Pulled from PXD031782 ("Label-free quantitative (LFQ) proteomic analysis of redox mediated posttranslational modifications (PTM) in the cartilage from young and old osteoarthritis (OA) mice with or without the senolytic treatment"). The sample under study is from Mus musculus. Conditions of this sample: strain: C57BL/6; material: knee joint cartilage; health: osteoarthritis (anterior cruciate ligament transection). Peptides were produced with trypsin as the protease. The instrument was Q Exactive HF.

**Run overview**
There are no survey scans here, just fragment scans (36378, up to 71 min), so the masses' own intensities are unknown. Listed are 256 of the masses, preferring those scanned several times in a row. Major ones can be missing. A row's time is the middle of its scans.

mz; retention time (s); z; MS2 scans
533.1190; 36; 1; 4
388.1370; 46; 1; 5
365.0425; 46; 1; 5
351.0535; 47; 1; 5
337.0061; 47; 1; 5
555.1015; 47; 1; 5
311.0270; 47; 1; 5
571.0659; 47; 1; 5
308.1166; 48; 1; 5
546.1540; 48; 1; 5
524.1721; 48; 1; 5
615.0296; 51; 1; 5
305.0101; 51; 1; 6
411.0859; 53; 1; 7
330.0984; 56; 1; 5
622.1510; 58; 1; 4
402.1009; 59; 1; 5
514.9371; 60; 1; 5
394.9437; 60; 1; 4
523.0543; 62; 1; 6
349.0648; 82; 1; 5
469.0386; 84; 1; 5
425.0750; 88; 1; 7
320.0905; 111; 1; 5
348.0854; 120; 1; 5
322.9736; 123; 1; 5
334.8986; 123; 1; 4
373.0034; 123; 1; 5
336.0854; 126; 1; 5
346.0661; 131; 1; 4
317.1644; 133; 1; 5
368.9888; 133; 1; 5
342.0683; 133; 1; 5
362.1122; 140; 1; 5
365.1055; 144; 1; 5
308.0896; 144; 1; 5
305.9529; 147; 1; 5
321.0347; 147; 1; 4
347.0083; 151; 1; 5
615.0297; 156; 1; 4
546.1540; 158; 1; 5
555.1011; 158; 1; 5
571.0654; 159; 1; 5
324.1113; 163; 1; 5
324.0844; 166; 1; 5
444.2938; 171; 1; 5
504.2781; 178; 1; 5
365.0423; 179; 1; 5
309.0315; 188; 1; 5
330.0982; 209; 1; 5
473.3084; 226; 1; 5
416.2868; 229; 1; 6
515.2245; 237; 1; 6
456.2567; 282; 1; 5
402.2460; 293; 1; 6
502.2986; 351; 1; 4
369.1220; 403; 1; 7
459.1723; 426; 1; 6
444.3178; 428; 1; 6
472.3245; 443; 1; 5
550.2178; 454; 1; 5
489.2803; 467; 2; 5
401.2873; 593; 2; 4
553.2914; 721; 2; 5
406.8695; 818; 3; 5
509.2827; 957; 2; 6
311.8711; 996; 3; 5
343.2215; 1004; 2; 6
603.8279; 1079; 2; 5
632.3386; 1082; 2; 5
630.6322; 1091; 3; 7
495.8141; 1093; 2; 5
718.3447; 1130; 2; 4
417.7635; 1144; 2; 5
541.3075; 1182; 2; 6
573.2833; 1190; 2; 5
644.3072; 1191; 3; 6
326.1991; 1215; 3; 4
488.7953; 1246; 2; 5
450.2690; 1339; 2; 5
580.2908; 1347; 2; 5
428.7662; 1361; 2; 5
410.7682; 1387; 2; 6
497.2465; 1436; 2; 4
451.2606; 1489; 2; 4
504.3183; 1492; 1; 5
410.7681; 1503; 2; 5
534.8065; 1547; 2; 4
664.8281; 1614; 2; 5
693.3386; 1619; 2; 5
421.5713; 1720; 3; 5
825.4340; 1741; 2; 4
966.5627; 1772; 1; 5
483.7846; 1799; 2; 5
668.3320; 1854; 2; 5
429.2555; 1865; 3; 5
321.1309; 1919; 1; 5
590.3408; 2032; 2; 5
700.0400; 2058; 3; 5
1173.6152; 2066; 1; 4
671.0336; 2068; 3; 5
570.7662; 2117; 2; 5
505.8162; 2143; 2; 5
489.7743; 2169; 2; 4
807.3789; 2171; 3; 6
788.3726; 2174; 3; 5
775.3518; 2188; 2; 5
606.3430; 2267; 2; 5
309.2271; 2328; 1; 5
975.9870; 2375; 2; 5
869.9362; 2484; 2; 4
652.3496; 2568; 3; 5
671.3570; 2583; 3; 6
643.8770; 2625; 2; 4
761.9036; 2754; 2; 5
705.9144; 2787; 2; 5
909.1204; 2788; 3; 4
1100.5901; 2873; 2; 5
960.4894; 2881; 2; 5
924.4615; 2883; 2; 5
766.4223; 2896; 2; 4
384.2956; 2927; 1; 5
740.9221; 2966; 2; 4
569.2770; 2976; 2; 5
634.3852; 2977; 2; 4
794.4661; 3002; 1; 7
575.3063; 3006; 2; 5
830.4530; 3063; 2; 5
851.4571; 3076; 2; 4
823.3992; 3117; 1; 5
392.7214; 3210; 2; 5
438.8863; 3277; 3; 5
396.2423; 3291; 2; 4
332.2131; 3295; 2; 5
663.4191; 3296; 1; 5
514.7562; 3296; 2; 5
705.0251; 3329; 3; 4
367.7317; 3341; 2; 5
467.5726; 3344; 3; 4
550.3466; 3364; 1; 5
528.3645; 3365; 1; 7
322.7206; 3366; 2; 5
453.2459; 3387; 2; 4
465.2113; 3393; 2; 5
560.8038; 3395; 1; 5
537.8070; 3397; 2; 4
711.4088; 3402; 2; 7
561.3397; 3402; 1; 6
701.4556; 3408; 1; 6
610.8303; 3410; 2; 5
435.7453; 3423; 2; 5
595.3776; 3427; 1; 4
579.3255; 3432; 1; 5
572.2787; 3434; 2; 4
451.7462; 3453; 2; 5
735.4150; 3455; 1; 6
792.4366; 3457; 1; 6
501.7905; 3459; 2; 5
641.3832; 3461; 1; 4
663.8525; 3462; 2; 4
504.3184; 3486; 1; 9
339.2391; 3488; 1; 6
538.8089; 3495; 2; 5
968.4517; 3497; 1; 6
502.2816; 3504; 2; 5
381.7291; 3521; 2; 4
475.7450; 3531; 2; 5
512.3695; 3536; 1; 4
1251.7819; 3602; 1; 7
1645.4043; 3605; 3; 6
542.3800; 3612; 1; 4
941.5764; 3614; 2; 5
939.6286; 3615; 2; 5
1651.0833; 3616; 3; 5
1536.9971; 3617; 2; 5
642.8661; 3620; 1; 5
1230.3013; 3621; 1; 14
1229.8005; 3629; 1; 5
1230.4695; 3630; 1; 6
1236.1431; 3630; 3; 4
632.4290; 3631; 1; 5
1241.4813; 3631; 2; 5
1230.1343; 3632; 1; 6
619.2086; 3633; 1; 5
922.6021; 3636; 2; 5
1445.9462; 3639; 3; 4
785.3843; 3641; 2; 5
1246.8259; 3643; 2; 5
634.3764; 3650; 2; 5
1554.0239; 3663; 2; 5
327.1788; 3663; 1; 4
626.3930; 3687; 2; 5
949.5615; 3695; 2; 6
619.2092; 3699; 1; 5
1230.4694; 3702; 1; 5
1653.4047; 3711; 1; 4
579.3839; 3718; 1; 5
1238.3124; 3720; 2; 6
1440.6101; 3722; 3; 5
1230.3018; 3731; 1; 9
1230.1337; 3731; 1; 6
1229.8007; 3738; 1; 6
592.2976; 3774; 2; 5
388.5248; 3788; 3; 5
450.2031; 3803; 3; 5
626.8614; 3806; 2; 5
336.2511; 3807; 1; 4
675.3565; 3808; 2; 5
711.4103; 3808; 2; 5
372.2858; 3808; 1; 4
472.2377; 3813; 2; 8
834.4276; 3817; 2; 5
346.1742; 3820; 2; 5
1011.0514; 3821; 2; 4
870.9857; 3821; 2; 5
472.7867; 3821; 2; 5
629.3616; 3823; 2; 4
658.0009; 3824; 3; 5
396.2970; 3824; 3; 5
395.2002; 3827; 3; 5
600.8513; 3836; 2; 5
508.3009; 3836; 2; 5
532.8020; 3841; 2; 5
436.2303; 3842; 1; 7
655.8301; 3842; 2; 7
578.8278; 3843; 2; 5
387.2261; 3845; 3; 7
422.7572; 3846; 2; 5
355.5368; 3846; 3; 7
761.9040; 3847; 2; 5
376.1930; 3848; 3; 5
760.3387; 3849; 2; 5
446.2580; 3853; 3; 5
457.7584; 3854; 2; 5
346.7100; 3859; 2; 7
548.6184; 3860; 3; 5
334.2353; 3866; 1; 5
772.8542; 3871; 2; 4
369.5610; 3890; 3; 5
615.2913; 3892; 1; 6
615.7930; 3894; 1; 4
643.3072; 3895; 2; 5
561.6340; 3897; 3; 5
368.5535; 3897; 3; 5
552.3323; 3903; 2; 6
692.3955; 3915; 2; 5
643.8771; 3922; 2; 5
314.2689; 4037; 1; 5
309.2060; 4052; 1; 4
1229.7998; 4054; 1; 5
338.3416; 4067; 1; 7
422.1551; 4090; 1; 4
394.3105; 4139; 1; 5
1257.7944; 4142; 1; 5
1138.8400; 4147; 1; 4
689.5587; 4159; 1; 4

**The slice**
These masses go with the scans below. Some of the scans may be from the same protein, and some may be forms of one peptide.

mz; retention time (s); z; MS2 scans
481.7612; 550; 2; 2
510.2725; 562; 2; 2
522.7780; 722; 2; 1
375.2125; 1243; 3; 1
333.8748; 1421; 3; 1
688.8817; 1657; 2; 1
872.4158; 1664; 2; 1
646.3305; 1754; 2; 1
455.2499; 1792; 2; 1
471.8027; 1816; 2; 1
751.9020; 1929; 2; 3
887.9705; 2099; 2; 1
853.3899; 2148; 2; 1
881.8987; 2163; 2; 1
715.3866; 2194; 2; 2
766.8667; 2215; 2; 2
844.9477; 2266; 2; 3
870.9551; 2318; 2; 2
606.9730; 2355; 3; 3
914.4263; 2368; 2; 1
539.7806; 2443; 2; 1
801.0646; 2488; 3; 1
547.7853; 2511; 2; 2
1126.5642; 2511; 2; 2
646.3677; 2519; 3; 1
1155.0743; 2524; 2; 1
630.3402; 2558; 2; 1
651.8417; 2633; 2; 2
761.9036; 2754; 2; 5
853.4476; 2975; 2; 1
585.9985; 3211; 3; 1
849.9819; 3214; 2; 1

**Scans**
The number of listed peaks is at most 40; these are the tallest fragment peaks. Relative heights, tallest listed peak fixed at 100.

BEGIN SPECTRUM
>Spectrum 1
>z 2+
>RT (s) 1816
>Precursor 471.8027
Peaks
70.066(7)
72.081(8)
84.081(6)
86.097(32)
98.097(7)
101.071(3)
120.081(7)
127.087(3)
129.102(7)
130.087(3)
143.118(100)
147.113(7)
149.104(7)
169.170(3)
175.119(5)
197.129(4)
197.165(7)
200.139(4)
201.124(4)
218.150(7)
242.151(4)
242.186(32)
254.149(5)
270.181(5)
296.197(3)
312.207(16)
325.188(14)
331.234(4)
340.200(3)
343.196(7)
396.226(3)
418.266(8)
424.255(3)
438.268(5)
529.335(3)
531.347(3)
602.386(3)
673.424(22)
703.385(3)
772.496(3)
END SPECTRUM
Annotated peaks: 147.113 (y1 +K), 218.150 (y2 +A), 331.234 (y3 +I), 418.266 (y4 +S), 531.347 (y5 +L), 602.386 (y6 +A), 673.424 (y7 +A), 772.496 (y8 +V), 270.181 (b2 +[+57.0215]-IV), 129.102 (y1-H2O), 130.087 (y1-NH3), 200.139 (y2-H2O), 201.124 (y2-NH3), 143.118 (a1), 242.186 (a2), 242.151 (int. VAA), 343.196 (int. AALS), 72.081 (immonium V), 84.081 (immonium K-NH3), 86.097 (immonium L/I)
First choice: [+57.0215]-IVAALSIAK
Match probability: 90%

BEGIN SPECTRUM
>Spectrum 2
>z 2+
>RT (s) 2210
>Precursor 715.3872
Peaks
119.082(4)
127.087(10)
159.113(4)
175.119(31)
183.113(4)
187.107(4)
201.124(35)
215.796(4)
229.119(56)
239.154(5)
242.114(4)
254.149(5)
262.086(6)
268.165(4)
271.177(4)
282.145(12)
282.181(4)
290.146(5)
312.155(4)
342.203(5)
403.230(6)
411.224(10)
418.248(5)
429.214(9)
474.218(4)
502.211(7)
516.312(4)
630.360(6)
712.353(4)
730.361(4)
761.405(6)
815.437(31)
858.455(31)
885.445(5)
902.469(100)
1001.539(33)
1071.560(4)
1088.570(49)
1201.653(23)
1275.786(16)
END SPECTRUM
Annotated peaks: 175.119 (y1 +R), 290.146 (y2 +D), 403.230 (y3 +L), 516.312 (y4 +L), 630.360 (y5 +N), 815.437 (y7 +GQ), 902.469 (y8 +S), 1001.539 (y9 +V), 1088.570 (y10 +S), 1201.653 (y11 +L), 229.119 (b2 +VE), 342.203 (b3 +L), 885.445 (y8-NH3), 411.224 (b4-H2O), 201.124 (a2), 159.113 (int. SV-CO), 187.107 (int. SV)
First choice: VELSVSGQNLLDR
Match probability: 99%

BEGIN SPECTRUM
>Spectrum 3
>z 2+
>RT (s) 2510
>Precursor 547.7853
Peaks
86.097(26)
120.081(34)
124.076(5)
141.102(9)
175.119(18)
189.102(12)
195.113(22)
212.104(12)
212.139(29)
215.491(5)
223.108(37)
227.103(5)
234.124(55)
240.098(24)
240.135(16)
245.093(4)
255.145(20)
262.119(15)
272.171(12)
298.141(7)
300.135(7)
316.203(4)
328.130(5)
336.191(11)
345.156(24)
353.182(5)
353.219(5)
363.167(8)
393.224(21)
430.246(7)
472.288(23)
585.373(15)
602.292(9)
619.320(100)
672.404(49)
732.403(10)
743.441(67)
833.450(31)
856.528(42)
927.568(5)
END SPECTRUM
Annotated peaks: 175.119 (y1 +R), 393.224 (y3 +AF), 619.320 (y5 +PE), 732.403 (y6 +I), 833.450 (y7 +T), 262.119 (b2 +[+57.0215]-GF), 363.167 (b3 +T), 602.292 (y5-NH3), 345.156 (b3-H2O), 234.124 (a2), 227.103 (int. PE), 298.141 (int. PEA), 86.097 (immonium L/I), 120.081 (immonium F)
First choice: [+57.0215]-GFTIPEAFR
Match probability: 65%

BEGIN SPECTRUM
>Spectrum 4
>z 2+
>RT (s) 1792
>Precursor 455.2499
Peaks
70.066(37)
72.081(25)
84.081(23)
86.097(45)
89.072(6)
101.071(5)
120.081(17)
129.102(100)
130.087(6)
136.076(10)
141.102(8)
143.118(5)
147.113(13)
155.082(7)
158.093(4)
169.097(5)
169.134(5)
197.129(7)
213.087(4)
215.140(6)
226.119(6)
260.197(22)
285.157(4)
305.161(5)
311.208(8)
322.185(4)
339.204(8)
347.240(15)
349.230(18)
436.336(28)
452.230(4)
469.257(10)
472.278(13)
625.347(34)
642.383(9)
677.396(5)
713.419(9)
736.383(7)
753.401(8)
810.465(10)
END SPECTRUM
Annotated peaks: 322.185 (y2 +FR), 469.257 (y3 +F), 625.347 (y5 +GV), 753.401 (y6 +Q), 285.157 (b2 +[+57.0215]-VQ), 158.093 (y1-NH3), 305.161 (y2-NH3), 452.230 (y3-NH3), 736.383 (y6-NH3), 129.102 (a1), 72.081 (immonium V), 101.071 (immonium Q), 120.081 (immonium F)
First choice: [+57.0215]-VQGVFFR
Match probability: 90%

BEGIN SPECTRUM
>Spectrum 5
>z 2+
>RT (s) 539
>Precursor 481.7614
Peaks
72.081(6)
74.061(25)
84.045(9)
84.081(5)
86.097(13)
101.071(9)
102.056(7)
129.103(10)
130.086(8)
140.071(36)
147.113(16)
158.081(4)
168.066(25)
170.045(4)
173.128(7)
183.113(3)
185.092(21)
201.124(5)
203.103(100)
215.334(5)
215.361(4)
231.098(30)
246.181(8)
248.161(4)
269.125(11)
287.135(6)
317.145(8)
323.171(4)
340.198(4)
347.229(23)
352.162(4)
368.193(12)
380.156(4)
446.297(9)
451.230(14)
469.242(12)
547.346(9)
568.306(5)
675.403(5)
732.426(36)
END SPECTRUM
Annotated peaks: 147.113 (y1 +K), 246.181 (y2 +V), 347.229 (y3 +T), 446.297 (y4 +V), 547.346 (y5 +T), 675.403 (y7 +GA), 732.426 (y8 +G), 231.098 (b2 +TE), 129.103 (y1-H2O), 130.086 (y1-NH3), 74.061 (a1), 203.103 (a2), 173.128 (int. TV-CO), 183.113 (int. TV-H2O), 201.124 (int. TV), 287.135 (int. GGAT), 72.081 (immonium V), 84.045 (immonium E-H2O), 84.081 (immonium K-NH3), 102.056 (immonium E)
First choice: TEGGATVTVK
Match probability: 99%

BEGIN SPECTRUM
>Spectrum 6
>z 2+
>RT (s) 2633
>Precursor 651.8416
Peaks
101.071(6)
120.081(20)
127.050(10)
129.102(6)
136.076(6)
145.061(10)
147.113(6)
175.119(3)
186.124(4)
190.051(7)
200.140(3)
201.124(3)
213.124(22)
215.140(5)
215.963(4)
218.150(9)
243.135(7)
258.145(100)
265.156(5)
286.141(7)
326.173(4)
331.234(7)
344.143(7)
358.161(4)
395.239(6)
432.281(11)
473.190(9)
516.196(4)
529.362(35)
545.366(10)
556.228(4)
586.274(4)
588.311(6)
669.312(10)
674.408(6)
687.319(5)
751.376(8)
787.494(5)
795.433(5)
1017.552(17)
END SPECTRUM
Annotated peaks: 147.113 (y1 +K), 218.150 (y2 +A), 331.234 (y3 +L), 432.281 (y4 +T), 545.366 (y5 +L), 674.408 (y6 +E), 787.494 (y7 +L), 1017.552 (y9 +DD), 286.141 (b2 +[+57.0215]-DI), 516.196 (b4 +DD), 129.102 (y1-H2O), 200.140 (y2-H2O), 201.124 (y2-NH3), 145.061 (a1), 258.145 (a2), 215.140 (int. LT), 243.135 (int. LE), 344.143 (int. IDD), 358.161 (int. DLE), 473.190 (int. DDLE)
First choice: [+57.0215]-DIDDLELTLAK
Match probability: 70%

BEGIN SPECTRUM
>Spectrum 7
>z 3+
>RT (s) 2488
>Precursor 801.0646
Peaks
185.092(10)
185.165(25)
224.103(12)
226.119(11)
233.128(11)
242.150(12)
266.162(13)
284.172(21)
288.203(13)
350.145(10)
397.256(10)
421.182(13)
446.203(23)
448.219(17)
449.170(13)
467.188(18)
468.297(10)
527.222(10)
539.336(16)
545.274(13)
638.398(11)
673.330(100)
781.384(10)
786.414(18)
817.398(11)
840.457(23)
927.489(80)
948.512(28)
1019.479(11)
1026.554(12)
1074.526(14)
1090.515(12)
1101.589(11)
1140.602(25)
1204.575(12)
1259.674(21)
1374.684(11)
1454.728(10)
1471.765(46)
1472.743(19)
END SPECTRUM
Annotated peaks: 284.172 (y2 +HK), 397.256 (y3 +L), 468.297 (y4 +A), 638.398 (y6 +VA), 840.457 (y8 +SD), 927.489 (y9 +S), 1026.554 (y10 +V), 1140.602 (y11 +N), 1471.765 (y14 +PSF), 266.162 (y2-H2O), 1454.728 (y14-NH3), 242.150 (int. VAA), 446.203 (int. PSFN), 448.219 (int. SFNV), 545.274 (int. PSFNV)
First choice: [+57.0215]-GGPGSAVSPYPSFNVSSDVAALHK
Match probability: 35%

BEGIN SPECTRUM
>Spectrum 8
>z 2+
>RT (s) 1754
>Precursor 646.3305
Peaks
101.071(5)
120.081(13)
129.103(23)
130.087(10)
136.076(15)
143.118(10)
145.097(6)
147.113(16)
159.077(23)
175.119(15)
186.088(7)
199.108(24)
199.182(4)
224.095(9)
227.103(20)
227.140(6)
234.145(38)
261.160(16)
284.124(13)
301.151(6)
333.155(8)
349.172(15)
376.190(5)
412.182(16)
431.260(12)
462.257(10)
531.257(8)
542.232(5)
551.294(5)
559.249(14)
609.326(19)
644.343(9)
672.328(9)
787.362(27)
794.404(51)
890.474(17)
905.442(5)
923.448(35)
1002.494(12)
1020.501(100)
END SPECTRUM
Annotated peaks: 147.113 (y1 +K), 234.145 (y2 +S), 349.172 (y3 +D), 462.257 (y4 +I), 609.326 (y5 +F), 794.404 (y7 +GQ), 923.448 (y8 +E), 1020.501 (y9 +P), 159.077 (b2 +SA), 129.103 (y1-H2O), 130.087 (y1-NH3), 905.442 (y8-H2O), 1002.494 (y9-H2O), 186.088 (int. GQ), 199.108 (int. PE-CO), 227.103 (int. PE), 261.160 (int. FI), 284.124 (int. PEG), 333.155 (int. GQF), 376.190 (int. FID), 412.182 (int. PEGQ), 559.249 (int. PEGQF), 101.071 (immonium Q), 120.081 (immonium F)
First choice: SAIPEGQFIDSK
Match probability: 99%

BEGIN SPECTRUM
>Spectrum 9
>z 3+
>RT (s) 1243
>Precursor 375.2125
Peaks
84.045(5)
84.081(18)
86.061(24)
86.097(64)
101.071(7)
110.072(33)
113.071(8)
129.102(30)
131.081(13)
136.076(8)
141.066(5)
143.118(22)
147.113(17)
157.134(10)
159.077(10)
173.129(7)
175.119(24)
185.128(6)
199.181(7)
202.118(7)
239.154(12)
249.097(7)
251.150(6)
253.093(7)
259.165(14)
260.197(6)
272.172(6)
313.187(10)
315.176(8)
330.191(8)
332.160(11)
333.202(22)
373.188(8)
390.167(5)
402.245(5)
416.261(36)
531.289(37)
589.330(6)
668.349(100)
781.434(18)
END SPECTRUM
Annotated peaks: 175.119 (y1 +R), 416.261 (y4 +GLA), 531.289 (y5 +D), 668.349 (y6 +H), 781.434 (y7 +I), 159.077 (b1 +[+57.0215]-T), 131.081 (a1), 202.118 (a2), 157.134 (int. AL-CO), 185.128 (int. AL), 251.150 (int. IH), 253.093 (int. HD), 86.097 (immonium L/I), 110.072 (immonium H)
First choice: [+57.0215]-TALIHDGLAR
Match probability: 85%

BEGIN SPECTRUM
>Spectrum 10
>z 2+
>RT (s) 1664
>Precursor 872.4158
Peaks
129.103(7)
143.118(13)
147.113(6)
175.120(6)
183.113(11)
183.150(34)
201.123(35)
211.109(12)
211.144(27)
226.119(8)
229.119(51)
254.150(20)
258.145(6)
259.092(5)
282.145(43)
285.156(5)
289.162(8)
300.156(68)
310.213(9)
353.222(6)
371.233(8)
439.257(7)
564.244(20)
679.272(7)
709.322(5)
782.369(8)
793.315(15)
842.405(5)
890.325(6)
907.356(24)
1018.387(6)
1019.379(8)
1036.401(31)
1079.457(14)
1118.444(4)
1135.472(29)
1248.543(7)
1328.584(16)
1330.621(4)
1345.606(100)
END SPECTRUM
Annotated peaks: 147.113 (y1 +K), 564.244 (y4 +C[+57.0215]EQ), 679.272 (y5 +D), 793.315 (y6 +N), 907.356 (y7 +N), 1036.401 (y8 +E), 1135.472 (y9 +V), 1248.543 (y10 +I), 1345.606 (y11 +P), 229.119 (b2 +EV), 300.156 (b3 +A), 129.103 (y1-H2O), 258.145 (y2-NH3), 890.325 (y7-NH3), 1018.387 (y8-H2O), 1019.379 (y8-NH3), 1118.444 (y9-NH3), 1328.584 (y11-NH3), 211.109 (b2-H2O), 282.145 (b3-H2O), 201.123 (a2), 183.150 (int. PI-CO), 211.144 (int. PI), 310.213 (int. VPI), 439.257 (int. PIVE)
First choice: EVAVPIVENNDC[+57.0215]EQK
Match probability: 99%

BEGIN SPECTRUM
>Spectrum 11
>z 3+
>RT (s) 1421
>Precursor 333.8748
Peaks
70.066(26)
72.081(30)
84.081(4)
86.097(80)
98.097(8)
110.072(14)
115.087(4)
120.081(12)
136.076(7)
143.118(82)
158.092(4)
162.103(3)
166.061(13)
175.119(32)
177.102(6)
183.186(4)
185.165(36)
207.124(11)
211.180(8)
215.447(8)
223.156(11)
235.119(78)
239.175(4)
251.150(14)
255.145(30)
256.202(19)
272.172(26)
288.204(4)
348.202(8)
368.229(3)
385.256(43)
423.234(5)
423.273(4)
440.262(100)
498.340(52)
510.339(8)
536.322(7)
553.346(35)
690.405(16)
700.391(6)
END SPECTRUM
Annotated peaks: 175.119 (y1 +R), 272.172 (y2 +P), 440.262 (y4 +PA), 553.346 (y5 +L), 690.405 (y6 +H), 158.092 (y1-NH3), 255.145 (y2-NH3), 423.234 (y4-NH3), 536.322 (y5-NH3), 185.165 (a2), 207.124 (int. PH-CO), 223.156 (int. HL-CO), 235.119 (int. PH), 251.150 (int. HL), 348.202 (int. IPH), 70.066 (immonium P), 72.081 (immonium V), 86.097 (immonium L/I), 110.072 (immonium H)
First choice: VIPHLPAPR
Match probability: 99%

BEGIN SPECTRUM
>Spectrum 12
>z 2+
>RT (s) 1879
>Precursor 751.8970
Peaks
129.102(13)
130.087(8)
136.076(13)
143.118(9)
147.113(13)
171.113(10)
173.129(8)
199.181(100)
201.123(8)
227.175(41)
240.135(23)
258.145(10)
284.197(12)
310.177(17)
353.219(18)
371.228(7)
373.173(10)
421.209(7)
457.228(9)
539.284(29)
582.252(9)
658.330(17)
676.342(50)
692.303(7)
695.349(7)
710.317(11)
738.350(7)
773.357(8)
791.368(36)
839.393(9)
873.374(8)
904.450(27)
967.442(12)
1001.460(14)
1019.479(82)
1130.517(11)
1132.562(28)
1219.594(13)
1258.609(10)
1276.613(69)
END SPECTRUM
Annotated peaks: 147.113 (y1 +K), 310.177 (y2 +Y), 539.284 (y4 +TQ), 676.342 (y5 +H), 791.368 (y6 +D), 904.450 (y7 +I), 1019.479 (y8 +D), 1132.562 (y9 +I), 1219.594 (y10 +S), 1276.613 (y11 +G), 695.349 (y12²⁺ +L), 227.175 (b2 +LL), 284.197 (b3 +G), 371.228 (b4 +S), 129.102 (y1-H2O), 130.087 (y1-NH3), 421.209 (y3-NH3), 658.330 (y5-H2O), 773.357 (y6-H2O), 1001.460 (y8-H2O), 1258.609 (y11-H2O), 353.219 (b4-H2O), 199.181 (a2), 143.118 (int. LG-CO), 171.113 (int. LG), 173.129 (int. SI-CO), 201.123 (int. SI), 240.135 (int. LGS-H2O), 258.145 (int. LGS), 373.173 (int. GSID), 457.228 (int. IDID), 136.076 (immonium Y)
First choice: LLGSIDIDHTQYK
Match probability: 99%

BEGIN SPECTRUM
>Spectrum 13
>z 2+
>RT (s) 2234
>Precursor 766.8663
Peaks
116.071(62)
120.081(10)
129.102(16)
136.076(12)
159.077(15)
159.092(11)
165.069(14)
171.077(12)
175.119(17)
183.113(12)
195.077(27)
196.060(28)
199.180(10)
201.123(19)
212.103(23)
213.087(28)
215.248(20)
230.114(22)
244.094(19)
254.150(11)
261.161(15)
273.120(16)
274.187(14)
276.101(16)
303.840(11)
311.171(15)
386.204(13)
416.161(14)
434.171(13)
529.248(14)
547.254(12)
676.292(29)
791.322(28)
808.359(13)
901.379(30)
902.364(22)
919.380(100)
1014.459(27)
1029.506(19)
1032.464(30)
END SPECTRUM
Annotated peaks: 116.071 (y1 +P), 230.114 (y2 +N), 276.101 (b2 +M[+15.9949]Q), 434.171 (b4 +GT), 547.254 (b5 +L), 676.292 (b6 +E), 791.322 (b7 +D), 919.380 (b8 +Q), 1032.464 (b9 +I), 212.103 (y2-H2O), 213.087 (y2-NH3), 416.161 (b4-H2O), 529.248 (b5-H2O), 901.379 (b8-H2O), 902.364 (b8-NH3), 1014.459 (b9-H2O), 159.077 (int. GT), 183.113 (int. IS-H2O), 201.123 (int. IS), 244.094 (int. DQ), 273.120 (int. SAN), 386.204 (int. ISAN)
First choice: M[+15.9949]QGTLEDQIISANP
Match probability: 99%

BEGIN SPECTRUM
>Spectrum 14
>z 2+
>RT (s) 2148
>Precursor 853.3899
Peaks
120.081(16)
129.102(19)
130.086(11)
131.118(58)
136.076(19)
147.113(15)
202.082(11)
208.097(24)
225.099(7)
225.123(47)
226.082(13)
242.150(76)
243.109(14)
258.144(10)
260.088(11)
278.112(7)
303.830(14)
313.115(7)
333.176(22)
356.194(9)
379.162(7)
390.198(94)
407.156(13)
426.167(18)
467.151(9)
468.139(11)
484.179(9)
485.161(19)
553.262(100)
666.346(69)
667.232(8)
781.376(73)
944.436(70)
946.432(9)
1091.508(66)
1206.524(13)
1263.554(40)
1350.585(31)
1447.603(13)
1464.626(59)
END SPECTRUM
Annotated peaks: 147.113 (y1 +K), 333.176 (y3 +GE), 390.198 (y4 +G), 553.262 (y5 +Y), 666.346 (y6 +L), 781.376 (y7 +D), 944.436 (y8 +Y), 1091.508 (y9 +F), 1206.524 (y10 +D), 1263.554 (y11 +G), 1350.585 (y12 +S), 1464.626 (y13 +N), 242.150 (b2 +IQ), 356.194 (b3 +N), 129.102 (y1-H2O), 130.086 (y1-NH3), 258.144 (y2-H2O), 1447.603 (y13-NH3), 225.123 (b2-NH3), 202.082 (int. NS), 243.109 (int. QN), 260.088 (int. SGD), 278.112 (int. YGG), 407.156 (int. SGDF), 426.167 (int. DFY), 120.081 (immonium F), 136.076 (immonium Y)
First choice: IQNSGDFYDLYGGEK
Match probability: 99%

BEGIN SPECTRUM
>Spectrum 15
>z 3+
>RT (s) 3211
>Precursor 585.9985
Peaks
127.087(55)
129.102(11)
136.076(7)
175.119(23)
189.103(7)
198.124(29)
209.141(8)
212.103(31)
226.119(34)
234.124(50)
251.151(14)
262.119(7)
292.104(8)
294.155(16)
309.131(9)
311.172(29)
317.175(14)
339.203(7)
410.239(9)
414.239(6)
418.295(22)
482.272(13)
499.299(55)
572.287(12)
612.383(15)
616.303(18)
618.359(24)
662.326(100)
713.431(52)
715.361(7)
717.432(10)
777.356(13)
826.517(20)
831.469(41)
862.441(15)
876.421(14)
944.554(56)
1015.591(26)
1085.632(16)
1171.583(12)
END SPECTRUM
Annotated peaks: 175.119 (y1 +R), 499.299 (y4 +PNI), 612.383 (y5 +L), 713.431 (y6 +T), 826.517 (y7 +I), 1085.632 (y10 +TSA), 262.119 (b2 +[+57.0215]-GF), 572.287 (b5 +PNV), 482.272 (y4-NH3), 234.124 (a2), 311.172 (int. PNV), 410.239 (int. PNVV)
First choice: [+57.0215]-GFPNVVTSAITLPNIR
Match probability: 70%

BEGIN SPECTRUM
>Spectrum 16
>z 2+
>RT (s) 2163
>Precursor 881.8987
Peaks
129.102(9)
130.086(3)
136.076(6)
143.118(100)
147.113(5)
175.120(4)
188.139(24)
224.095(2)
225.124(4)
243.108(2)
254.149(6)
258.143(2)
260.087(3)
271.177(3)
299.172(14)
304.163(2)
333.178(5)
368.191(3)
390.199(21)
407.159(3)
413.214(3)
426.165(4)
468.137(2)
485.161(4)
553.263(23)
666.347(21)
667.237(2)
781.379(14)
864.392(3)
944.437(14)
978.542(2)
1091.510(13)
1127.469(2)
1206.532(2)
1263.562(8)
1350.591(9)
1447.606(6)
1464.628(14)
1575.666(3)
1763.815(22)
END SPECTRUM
Against scan 14, this peptide measures about 57.02 Da heavier. Recurring here: that scan's y6, y7, y8, y9, y10, y11, y12 and y13. Shifted by that mass: scan 14's b2 to 299.172, b3 to 413.214.
Annotated peaks: 147.113 (y1 +K), 333.178 (y3 +GE), 390.199 (y4 +G), 553.263 (y5 +Y), 666.347 (y6 +L), 781.379 (y7 +D), 944.437 (y8 +Y), 1091.510 (y9 +F), 1206.532 (y10 +D), 1263.562 (y11 +G), 1350.591 (y12 +S), 1464.628 (y13 +N), 299.172 (b2 +[+57.0215]-IQ), 413.214 (b3 +N), 129.102 (y1-H2O), 130.086 (y1-NH3), 258.143 (y2-H2O), 1447.606 (y13-NH3), 1575.666 (y14-NH3), 143.118 (a1), 271.177 (a2), 243.108 (int. QN), 260.087 (int. SGD), 407.159 (int. SGDF), 426.165 (int. DFY), 136.076 (immonium Y)
First choice: [+57.0215]-IQNSGDFYDLYGGEK
Match probability: 60%

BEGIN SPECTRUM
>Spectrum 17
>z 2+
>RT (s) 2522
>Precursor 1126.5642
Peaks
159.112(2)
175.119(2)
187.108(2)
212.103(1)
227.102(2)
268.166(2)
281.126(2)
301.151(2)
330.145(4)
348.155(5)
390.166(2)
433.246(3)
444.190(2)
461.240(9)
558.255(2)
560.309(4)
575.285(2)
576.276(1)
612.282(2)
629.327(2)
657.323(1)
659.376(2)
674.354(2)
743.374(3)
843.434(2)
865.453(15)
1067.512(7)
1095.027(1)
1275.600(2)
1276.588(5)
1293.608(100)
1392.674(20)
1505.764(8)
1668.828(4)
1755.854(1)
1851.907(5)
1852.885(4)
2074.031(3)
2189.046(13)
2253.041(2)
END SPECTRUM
Annotated peaks: 175.119 (y1 +R), 865.453 (y7), 1067.512 (y9 +SD), 1293.608 (y11 +PE), 1392.674 (y12 +V), 1505.764 (y13 +L), 1668.828 (y14 +Y), 1755.854 (y15 +S), 187.108 (b2 +VS), 1275.600 (y11-H2O), 1276.588 (y11-NH3), 268.166 (b3-H2O), 159.112 (a2), 212.103 (int. NP), 227.102 (int. PE), 301.151 (int. SVN), 330.145 (int. PSY-H2O), 348.155 (int. PSY), 461.240 (int. PSYL), 560.309 (int. PSYLV)
First choice: VSVNPSYLVPESDYTNNVVR
Match probability: 99%

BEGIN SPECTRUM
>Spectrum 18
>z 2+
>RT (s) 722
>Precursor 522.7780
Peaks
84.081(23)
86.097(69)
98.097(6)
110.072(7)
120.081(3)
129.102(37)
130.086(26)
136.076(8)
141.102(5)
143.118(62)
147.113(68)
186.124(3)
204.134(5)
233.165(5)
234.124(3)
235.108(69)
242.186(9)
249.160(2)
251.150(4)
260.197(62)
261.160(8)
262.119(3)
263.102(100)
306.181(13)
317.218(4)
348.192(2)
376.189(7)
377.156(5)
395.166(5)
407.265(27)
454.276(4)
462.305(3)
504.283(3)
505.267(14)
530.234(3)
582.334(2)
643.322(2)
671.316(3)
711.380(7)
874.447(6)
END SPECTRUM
Annotated peaks: 147.113 (y1 +K), 204.134 (y2 +G), 317.218 (y3 +L), 454.276 (y4 +H), 582.334 (y5 +Q), 711.380 (y6 +E), 874.447 (y7 +Y), 129.102 (y1-H2O), 130.086 (y1-NH3), 186.124 (y2-H2O), 143.118 (a1), 306.181 (a2), 251.150 (int. HL), 377.156 (int. EQH-H2O), 395.166 (int. EQH), 84.081 (immonium K-NH3), 86.097 (immonium L/I), 110.072 (immonium H), 136.076 (immonium Y)
First choice: [+57.0215]-LYEQHLGK
Match probability: 90%

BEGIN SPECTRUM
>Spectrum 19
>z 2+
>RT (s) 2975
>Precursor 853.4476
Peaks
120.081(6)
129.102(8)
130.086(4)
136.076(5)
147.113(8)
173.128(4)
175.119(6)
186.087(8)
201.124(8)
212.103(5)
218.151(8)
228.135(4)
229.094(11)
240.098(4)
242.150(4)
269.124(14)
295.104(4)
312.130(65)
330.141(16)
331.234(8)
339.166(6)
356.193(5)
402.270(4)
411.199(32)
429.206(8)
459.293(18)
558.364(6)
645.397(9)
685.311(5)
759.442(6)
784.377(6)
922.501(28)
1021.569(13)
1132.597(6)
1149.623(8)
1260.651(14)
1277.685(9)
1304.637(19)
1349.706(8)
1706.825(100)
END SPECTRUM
Annotated peaks: 147.113 (y1 +K), 218.151 (y2 +A), 331.234 (y3 +L), 402.270 (y4 +A), 459.293 (y5 +G), 558.364 (y6 +V), 645.397 (y7 +S), 759.442 (y8 +N), 922.501 (y9 +Y), 1021.569 (y10 +V), 1149.623 (y11 +Q), 1277.685 (y12 +Q), 229.094 (b2 +[+43.0058]-GQ), 330.141 (b3 +T), 429.206 (b4 +V), 1304.637 (b12), 129.102 (y1-H2O), 130.086 (y1-NH3), 201.124 (y2-NH3), 1132.597 (y11-NH3), 1260.651 (y12-NH3), 312.130 (b3-H2O), 411.199 (b4-H2O), 228.135 (int. VQ), 242.150 (int. GAL), 356.193 (int. VQQ), 136.076 (immonium Y)
First choice: [+43.0058]-GQTVQQVYNSVGALAK
Match probability: 85%

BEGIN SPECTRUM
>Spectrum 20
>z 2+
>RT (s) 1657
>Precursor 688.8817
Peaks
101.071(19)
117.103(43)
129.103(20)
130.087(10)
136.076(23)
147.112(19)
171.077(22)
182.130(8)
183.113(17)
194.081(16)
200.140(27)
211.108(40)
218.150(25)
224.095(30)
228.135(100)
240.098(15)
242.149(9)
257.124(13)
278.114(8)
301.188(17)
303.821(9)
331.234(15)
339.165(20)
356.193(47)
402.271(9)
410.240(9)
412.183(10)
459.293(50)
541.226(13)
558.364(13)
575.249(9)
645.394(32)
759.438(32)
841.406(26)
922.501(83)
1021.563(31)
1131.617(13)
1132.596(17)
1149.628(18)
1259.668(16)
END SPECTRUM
Compared with scan 19, this peptide measures about 329.13 Da lighter. Recurring here: scan 19's y4, y5, y6, y7, y8, y9, y10 and y11.
Annotated peaks: 147.112 (y1 +K), 218.150 (y2 +A), 331.234 (y3 +L), 402.271 (y4 +A), 459.293 (y5 +G), 558.364 (y6 +V), 645.394 (y7 +S), 759.438 (y8 +N), 922.501 (y9 +Y), 1021.563 (y10 +V), 1149.628 (y11 +Q), 228.135 (b2 +VQ), 356.193 (b3 +Q), 129.103 (y1-H2O), 130.087 (y1-NH3), 1131.617 (y11-H2O), 1132.596 (y11-NH3), 1259.668 (y12-H2O), 211.108 (b2-NH3), 339.165 (b3-NH3), 200.140 (a2), 242.149 (int. GAL), 257.124 (int. QQ), 278.114 (int. YN), 101.071 (immonium Q), 136.076 (immonium Y)
First choice: VQQVYNSVGALAK
Match probability: 99%

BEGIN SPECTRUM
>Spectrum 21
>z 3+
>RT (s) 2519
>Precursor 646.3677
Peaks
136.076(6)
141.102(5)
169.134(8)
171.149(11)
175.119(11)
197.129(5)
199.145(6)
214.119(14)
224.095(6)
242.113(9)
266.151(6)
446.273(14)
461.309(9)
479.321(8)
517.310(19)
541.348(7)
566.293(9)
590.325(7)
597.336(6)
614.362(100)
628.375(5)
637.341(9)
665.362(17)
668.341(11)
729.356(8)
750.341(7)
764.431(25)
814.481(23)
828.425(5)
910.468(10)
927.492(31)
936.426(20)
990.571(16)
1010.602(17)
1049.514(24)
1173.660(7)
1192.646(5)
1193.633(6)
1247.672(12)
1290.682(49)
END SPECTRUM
Annotated peaks: 175.119 (y1 +R), 446.273 (y4 +ASL), 517.310 (y5 +A), 614.362 (y6 +P), 814.481 (y8 +SL), 1010.602 (y10 +PV), 1173.660 (y11 +Y), 199.145 (b2 +VV), 665.362 (b6), 764.431 (b7 +V), 927.492 (b8 +Y), 597.336 (y6-NH3), 1192.646 (b11-H2O), 171.149 (a2), 169.134 (int. PV-CO), 197.129 (int. PV), 136.076 (immonium Y)
First choice: VVLSEHVYPVSLPAASLR
Match probability: 99%

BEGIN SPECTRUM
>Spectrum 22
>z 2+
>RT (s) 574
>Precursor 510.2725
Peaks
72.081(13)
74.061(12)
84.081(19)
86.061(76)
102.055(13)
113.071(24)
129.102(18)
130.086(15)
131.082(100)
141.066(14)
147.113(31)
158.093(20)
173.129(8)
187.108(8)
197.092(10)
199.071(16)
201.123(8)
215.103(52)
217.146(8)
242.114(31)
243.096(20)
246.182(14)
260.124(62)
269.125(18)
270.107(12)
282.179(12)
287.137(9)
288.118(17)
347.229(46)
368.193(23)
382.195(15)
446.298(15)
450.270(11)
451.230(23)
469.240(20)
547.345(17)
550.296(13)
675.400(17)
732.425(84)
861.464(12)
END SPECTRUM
Against scan 5, this peptide measures about 57.02 Da heavier. The peaks in common include scan 5's y1, y2, y3, y4, y5, y7 and y8. Shifted by that mass: that scan's b2 to 288.118.
Annotated peaks: 147.113 (y1 +K), 246.182 (y2 +V), 347.229 (y3 +T), 446.298 (y4 +V), 547.345 (y5 +T), 675.400 (y7 +GA), 732.425 (y8 +G), 861.464 (y9 +E), 288.118 (b2 +[+57.0215]-TE), 129.102 (y1-H2O), 130.086 (y1-NH3), 270.107 (b2-H2O), 131.082 (a1), 260.124 (a2), 173.129 (int. TV-CO), 201.123 (int. TV), 287.137 (int. GGAT), 72.081 (immonium V), 74.061 (immonium T), 84.081 (immonium K-NH3), 102.055 (immonium E)
First choice: [+57.0215]-TEGGATVTVK
Match probability: 85%

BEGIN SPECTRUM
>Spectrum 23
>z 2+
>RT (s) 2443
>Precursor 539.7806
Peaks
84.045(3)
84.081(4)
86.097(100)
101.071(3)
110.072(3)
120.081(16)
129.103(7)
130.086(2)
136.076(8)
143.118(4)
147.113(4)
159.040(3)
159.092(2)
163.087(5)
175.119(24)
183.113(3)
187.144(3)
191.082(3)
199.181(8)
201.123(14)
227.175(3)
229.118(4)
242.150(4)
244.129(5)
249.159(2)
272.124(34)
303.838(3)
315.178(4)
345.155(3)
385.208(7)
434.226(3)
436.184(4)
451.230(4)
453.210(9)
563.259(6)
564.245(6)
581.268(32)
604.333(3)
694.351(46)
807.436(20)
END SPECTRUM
Annotated peaks: 175.119 (y1 +R), 453.210 (y3 +YD), 581.268 (y4 +Q), 694.351 (y5 +I), 807.436 (y6 +L), 159.040 (b1 +[+43.0058]-D), 272.124 (b2 +I), 385.208 (b3 +L), 436.184 (y3-NH3), 563.259 (y4-H2O), 564.245 (y4-NH3), 244.129 (a2), 199.181 (int. IL-CO), 227.175 (int. IL), 242.150 (int. IQ), 84.045 (immonium Q-NH3), 86.097 (immonium L/I), 101.071 (immonium Q), 136.076 (immonium Y)
First choice: [+43.0058]-DILIQYDR
Match probability: 90%

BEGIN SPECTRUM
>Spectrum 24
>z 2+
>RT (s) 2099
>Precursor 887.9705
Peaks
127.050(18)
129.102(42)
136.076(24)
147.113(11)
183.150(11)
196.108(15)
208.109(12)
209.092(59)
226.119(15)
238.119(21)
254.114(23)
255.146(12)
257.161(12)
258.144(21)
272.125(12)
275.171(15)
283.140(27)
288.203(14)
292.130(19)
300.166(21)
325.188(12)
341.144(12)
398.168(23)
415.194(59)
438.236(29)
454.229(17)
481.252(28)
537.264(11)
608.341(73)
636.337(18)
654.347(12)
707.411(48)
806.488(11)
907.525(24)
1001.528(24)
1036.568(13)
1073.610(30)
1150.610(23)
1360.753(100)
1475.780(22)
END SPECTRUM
Annotated peaks: 147.113 (y1 +K), 275.171 (y2 +Q), 438.236 (y3 +Y), 608.341 (y5 +GL), 707.411 (y6 +V), 907.525 (y8 +TV), 1036.568 (y9 +E), 1150.610 (y10 +N), 1360.753 (y12 +PL), 1475.780 (y13 +D), 300.166 (b2 +[+57.0215]-NK), 415.194 (b3 +D), 129.102 (y1-H2O), 257.161 (y2-H2O), 258.144 (y2-NH3), 283.140 (b2-NH3), 398.168 (b3-NH3), 292.130 (int. YQ), 325.188 (int. PLN), 454.229 (int. PLNE), 654.347 (int. PLNETV), 136.076 (immonium Y)
First choice: [+57.0215]-NKDPLNETVVGLYQK
Match probability: 75%

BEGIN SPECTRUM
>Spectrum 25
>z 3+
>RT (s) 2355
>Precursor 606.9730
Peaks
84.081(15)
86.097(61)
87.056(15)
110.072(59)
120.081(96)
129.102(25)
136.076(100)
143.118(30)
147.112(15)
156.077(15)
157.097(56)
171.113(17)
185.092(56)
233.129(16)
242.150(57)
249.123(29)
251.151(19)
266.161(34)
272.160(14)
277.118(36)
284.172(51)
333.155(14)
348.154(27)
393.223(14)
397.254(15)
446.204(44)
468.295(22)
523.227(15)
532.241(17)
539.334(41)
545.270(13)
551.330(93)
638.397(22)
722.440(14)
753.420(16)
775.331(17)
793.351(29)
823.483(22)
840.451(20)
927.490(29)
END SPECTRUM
Annotated peaks: 147.112 (y1 +K), 284.172 (y2 +H), 397.254 (y3 +L), 468.295 (y4 +A), 539.334 (y5 +A), 638.397 (y6 +V), 753.420 (y7 +D), 840.451 (y8 +S), 927.490 (y9 +S), 185.092 (b2 +SP), 348.154 (b3 +Y), 532.241 (b5 +PS), 793.351 (b7 +FN), 129.102 (y1-H2O), 266.161 (y2-H2O), 775.331 (b7-H2O), 157.097 (a2), 143.118 (int. VA-CO), 171.113 (int. VA), 242.150 (int. VAA), 251.151 (int. LH), 393.223 (int. AALH), 446.204 (int. PSFN), 545.270 (int. PSFNV), 84.081 (immonium K-NH3), 86.097 (immonium L/I), 87.056 (immonium N), 110.072 (immonium H), 120.081 (immonium F), 136.076 (immonium Y)
First choice: SPYPSFNVSSDVAALHK
Match probability: 99%

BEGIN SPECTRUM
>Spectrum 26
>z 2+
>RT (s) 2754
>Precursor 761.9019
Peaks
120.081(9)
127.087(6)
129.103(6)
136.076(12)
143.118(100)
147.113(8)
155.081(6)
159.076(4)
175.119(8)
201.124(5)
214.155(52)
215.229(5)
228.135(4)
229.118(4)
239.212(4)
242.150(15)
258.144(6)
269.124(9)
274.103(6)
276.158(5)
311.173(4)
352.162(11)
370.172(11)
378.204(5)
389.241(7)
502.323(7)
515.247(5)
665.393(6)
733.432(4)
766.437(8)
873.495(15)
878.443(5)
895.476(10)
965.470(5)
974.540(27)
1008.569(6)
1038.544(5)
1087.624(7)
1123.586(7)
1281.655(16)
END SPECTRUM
Annotated peaks: 147.113 (y1 +K), 276.158 (y2 +E), 389.241 (y3 +L), 502.323 (y4 +L), 665.393 (y5 +Y), 766.437 (y6 +T), 895.476 (y7 +E), 1008.569 (y8 +I), 1123.586 (y9 +D), 1281.655 (y11 +SA), 242.150 (b2 +[+57.0215]-LA), 515.247 (b5 +SAD), 129.103 (y1-H2O), 258.144 (y2-H2O), 878.443 (y7-NH3), 311.173 (b3-H2O), 143.118 (a1), 214.155 (a2), 159.076 (int. AS), 201.124 (int. DI-CO), 229.118 (int. DI), 274.103 (int. SAD), 378.204 (int. TYL), 136.076 (immonium Y)
First choice: [+57.0215]-LASADIETYLLEK
Match probability: 65%

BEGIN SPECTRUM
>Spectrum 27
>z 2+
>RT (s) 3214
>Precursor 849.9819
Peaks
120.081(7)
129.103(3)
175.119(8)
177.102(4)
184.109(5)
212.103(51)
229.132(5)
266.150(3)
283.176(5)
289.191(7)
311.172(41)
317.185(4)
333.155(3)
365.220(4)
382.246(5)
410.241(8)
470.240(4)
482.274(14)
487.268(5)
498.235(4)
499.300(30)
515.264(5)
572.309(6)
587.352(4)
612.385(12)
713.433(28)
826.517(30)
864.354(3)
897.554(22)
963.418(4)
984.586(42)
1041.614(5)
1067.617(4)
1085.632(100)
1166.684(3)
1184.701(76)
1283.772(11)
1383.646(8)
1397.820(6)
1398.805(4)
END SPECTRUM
Annotated peaks: 175.119 (y1 +R), 499.300 (y4 +PNI), 612.385 (y5 +L), 713.433 (y6 +T), 826.517 (y7 +I), 897.554 (y8 +A), 984.586 (y9 +S), 1085.632 (y10 +T), 1184.701 (y11 +V), 1283.772 (y12 +V), 1397.820 (y13 +N), 515.264 (b5), 482.274 (y4-NH3), 1067.617 (y10-H2O), 1166.684 (y11-H2O), 498.235 (b5-NH3), 177.102 (a2), 487.268 (a5), 184.109 (int. PN-CO), 212.103 (int. PN), 311.172 (int. PNV), 410.241 (int. PNVV), 120.081 (immonium F)
First choice: GFPNVVTSAITLPNIR
Match probability: 99%

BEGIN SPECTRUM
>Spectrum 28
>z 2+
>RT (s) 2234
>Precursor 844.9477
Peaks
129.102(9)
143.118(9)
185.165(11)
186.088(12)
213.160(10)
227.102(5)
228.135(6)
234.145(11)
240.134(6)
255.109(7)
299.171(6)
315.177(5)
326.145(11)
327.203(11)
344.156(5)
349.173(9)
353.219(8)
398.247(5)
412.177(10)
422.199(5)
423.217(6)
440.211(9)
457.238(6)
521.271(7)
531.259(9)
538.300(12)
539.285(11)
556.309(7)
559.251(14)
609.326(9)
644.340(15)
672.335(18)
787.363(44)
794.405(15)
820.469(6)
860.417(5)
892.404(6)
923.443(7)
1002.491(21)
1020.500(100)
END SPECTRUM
Relative to scan 8, this peptide measures about 397.23 Da heavier. The peaks in common include scan 8's y2, y3, y5, y7, y8 and y9. Moved by the same mass: that scan's b2 to 556.309 (b6 here).
Annotated peaks: 234.145 (y2 +SK), 349.173 (y3 +D), 609.326 (y5 +FI), 794.405 (y7 +GQ), 923.443 (y8 +E), 1020.500 (y9 +P), 213.160 (b2 +VL), 327.203 (b3 +N), 556.309 (b6 +ASA), 129.102 (y1-H2O), 1002.491 (y9-H2O), 538.300 (b6-H2O), 539.285 (b6-NH3), 185.165 (a2), 186.088 (int. NA), 227.102 (int. PE), 228.135 (int. LN), 299.171 (int. LNA), 344.156 (int. NASA), 559.251 (int. PEGQF), 672.335 (int. PEGQFI)
First choice: VLNASAIPEGQFIDSK
Match probability: 99%

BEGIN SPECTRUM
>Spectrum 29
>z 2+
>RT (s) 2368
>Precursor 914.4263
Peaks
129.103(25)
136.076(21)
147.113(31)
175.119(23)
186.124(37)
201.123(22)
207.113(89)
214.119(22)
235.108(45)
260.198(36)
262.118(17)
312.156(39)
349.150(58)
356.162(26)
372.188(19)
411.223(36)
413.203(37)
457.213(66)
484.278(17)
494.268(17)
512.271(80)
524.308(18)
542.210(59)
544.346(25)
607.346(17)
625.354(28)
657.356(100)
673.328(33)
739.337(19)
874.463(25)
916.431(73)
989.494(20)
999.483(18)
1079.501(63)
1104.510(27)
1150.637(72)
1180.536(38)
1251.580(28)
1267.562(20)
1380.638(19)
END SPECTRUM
Annotated peaks: 147.113 (y1 +K), 260.198 (y2 +L), 544.346 (y5 +NAV), 874.463 (y8 +SQD), 989.494 (y9 +D), 1104.510 (y10 +D), 1251.580 (y11 +F), 1380.638 (y12 +E), 235.108 (b2 +SF), 349.150 (b3 +N), 129.103 (y1-H2O), 207.113 (a2)
First choice: SFNVEFDDSQDNAVLK
Match probability: 99%

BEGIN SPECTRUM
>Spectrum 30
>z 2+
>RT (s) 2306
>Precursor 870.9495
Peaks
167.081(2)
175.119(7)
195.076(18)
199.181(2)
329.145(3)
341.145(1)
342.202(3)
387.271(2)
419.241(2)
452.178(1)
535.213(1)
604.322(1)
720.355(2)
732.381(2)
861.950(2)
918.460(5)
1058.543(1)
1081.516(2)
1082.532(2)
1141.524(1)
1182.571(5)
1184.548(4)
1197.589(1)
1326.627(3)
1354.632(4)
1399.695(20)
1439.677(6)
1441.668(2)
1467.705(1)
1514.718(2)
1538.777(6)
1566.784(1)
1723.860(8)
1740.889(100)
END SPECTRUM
Annotated peaks: none made
First choice: no peptide assigned

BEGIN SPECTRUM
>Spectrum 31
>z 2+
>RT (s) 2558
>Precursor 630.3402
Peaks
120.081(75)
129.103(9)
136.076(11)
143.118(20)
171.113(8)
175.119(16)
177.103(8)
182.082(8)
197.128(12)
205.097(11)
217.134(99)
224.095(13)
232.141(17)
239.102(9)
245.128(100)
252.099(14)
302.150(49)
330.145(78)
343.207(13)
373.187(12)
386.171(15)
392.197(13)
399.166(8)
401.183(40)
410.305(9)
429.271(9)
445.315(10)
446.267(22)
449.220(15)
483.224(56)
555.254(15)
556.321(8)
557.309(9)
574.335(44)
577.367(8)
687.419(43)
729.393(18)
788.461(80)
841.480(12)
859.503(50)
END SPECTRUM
Annotated peaks: 175.119 (y1 +R), 232.141 (y2 +G), 446.267 (y4 +TI), 574.335 (y5 +Q), 687.419 (y6 +I), 788.461 (y7 +T), 859.503 (y8 +A), 330.145 (b3 +[-17.0265]-QFA), 401.183 (b4 +A), 556.321 (y5-H2O), 557.309 (y5-NH3), 841.480 (y8-H2O), 555.254 (b6-H2O), 302.150 (a3), 373.187 (a4), 143.118 (int. IG-CO), 171.113 (int. IG), 120.081 (immonium F)
First choice: [-17.0265]-QFAAATIQTIGR
Match probability: 99%

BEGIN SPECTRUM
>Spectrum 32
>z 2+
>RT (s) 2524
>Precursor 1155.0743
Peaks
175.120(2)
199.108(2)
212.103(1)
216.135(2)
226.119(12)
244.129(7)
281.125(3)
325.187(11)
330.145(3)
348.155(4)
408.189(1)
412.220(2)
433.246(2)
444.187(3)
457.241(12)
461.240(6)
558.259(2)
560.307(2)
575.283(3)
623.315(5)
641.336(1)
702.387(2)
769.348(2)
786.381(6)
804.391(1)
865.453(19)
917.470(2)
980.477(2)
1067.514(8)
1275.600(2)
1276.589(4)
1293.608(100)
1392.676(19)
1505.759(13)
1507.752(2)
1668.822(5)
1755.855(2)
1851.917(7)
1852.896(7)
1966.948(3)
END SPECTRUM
Compared with scan 17, the neutral mass is about 57.02 Da heavier. The peaks in common include scan 17's y1, y7, y9, y11, y12, y13, y14 and y15. Moved by the same mass: that scan's b2 to 244.129.
Annotated peaks: 175.120 (y1 +R), 702.387 (y6), 865.453 (y7 +Y), 980.477 (y8 +D), 1067.514 (y9 +S), 1293.608 (y11 +PE), 1392.676 (y12 +V), 1505.759 (y13 +L), 1668.822 (y14 +Y), 1755.855 (y15 +S), 1852.896 (y16 +P), 1966.948 (y17 +N), 244.129 (b2 +[+57.0215]-VS), 457.241 (b4 +VN), 804.391 (b7 +PSY), 917.470 (b8 +L), 1275.600 (y11-H2O), 1276.589 (y11-NH3), 226.119 (b2-H2O), 325.187 (b3-H2O), 623.315 (b6-H2O), 786.381 (b7-H2O), 216.135 (a2), 212.103 (int. NP), 330.145 (int. PSY-H2O), 348.155 (int. PSY), 461.240 (int. PSYL), 560.307 (int. PSYLV)
First choice: [+57.0215]-VSVNPSYLVPESDYTNNVVR
Match probability: 70%

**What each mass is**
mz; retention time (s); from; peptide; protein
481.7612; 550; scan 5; TEGGATVTVK; Myh4
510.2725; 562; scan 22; [+57.0215]-TEGGATVTVK; Myh4
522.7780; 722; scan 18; [+57.0215]-LYEQHLGK; Myh4 (or a close relative)
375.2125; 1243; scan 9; [+57.0215]-TALIHDGLAR; Rps12
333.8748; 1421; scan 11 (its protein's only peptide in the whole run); VIPHLPAPR; Ncf1 (rests on one peptide)
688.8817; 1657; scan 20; VQQVYNSVGALAK; Myh4 (or a close relative)
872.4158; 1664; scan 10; EVAVPIVENNDC[+57.0215]EQK; Prss34
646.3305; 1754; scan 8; SAIPEGQFIDSK; Myh4 (or a close relative)
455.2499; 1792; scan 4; [+57.0215]-VQGVFFR; Acyp1
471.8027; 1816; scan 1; [+57.0215]-IVAALSIAK; Prg4
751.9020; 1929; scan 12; LLGSIDIDHTQYK; Myh4 (or a close relative)
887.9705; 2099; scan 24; [+57.0215]-NKDPLNETVVGLYQK (uncertain); Myh4 (or a close relative), if the peptide is right
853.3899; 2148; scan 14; IQNSGDFYDLYGGEK; Ptpn6
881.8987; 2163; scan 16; [+57.0215]-IQNSGDFYDLYGGEK (uncertain); Ptpn6, if the peptide is right
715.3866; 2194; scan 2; VELSVSGQNLLDR; Cpne2
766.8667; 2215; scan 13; M[+15.9949]QGTLEDQIISANP; Myh4 (or a close relative)
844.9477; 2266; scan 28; VLNASAIPEGQFIDSK; Myh4 (or a close relative)
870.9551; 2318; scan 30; unassigned; -
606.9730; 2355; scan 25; SPYPSFNVSSDVAALHK; Anxa1
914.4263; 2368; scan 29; SFNVEFDDSQDNAVLK; Ca2
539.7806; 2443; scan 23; [+43.0058]-DILIQYDR; Rps16
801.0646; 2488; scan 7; [+57.0215]-GGPGSAVSPYPSFNVSSDVAALHK (only a guess); Anxa1, if the peptide is right
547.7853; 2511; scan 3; [+57.0215]-GFTIPEAFR (uncertain); Clic1, if the peptide is right
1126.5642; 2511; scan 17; VSVNPSYLVPESDYTNNVVR; Lox
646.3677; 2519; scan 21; VVLSEHVYPVSLPAASLR; Prss34
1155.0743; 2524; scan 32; [+57.0215]-VSVNPSYLVPESDYTNNVVR (uncertain); Lox, if the peptide is right
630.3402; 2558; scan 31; [-17.0265]-QFAAATIQTIGR; Ap3b1
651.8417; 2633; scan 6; [+57.0215]-DIDDLELTLAK (uncertain); Myh4 (or a close relative), if the peptide is right
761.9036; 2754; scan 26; [+57.0215]-LASADIETYLLEK (uncertain); Myh4 (or a close relative), if the peptide is right
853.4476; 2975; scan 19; [+43.0058]-GQTVQQVYNSVGALAK; Myh4 (or a close relative)
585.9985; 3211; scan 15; [+57.0215]-GFPNVVTSAITLPNIR (uncertain); Prg4, if the peptide is right
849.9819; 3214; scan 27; GFPNVVTSAITLPNIR; Prg4

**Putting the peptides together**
- Scans 1 and 27: 2 peptides of Proteoglycan 4 (Prg4, Q9JM99). These scans cover residues 892-900 and 995-1010 of its 1054 residues. Scan 15 may belong here too.
- Scans 5, 8, 12, 13, 18, 19, 20, 22 and 28: 8 peptides of Myosin-4 (Myh4, Q5SX39). These scans cover residues 64-73, 215-228, 417-432, 555-562, 728-743 and 749-761 of its 1939 residues. 7 of the peptides could also come from a close relative. Scans 6, 24 and 26 may belong here too.
- Scans 10 and 21: 2 peptides of Mast cell protease-11 (Prss34, Q80UR4). These scans cover residues 141-158 and 187-201 of its 318 residues.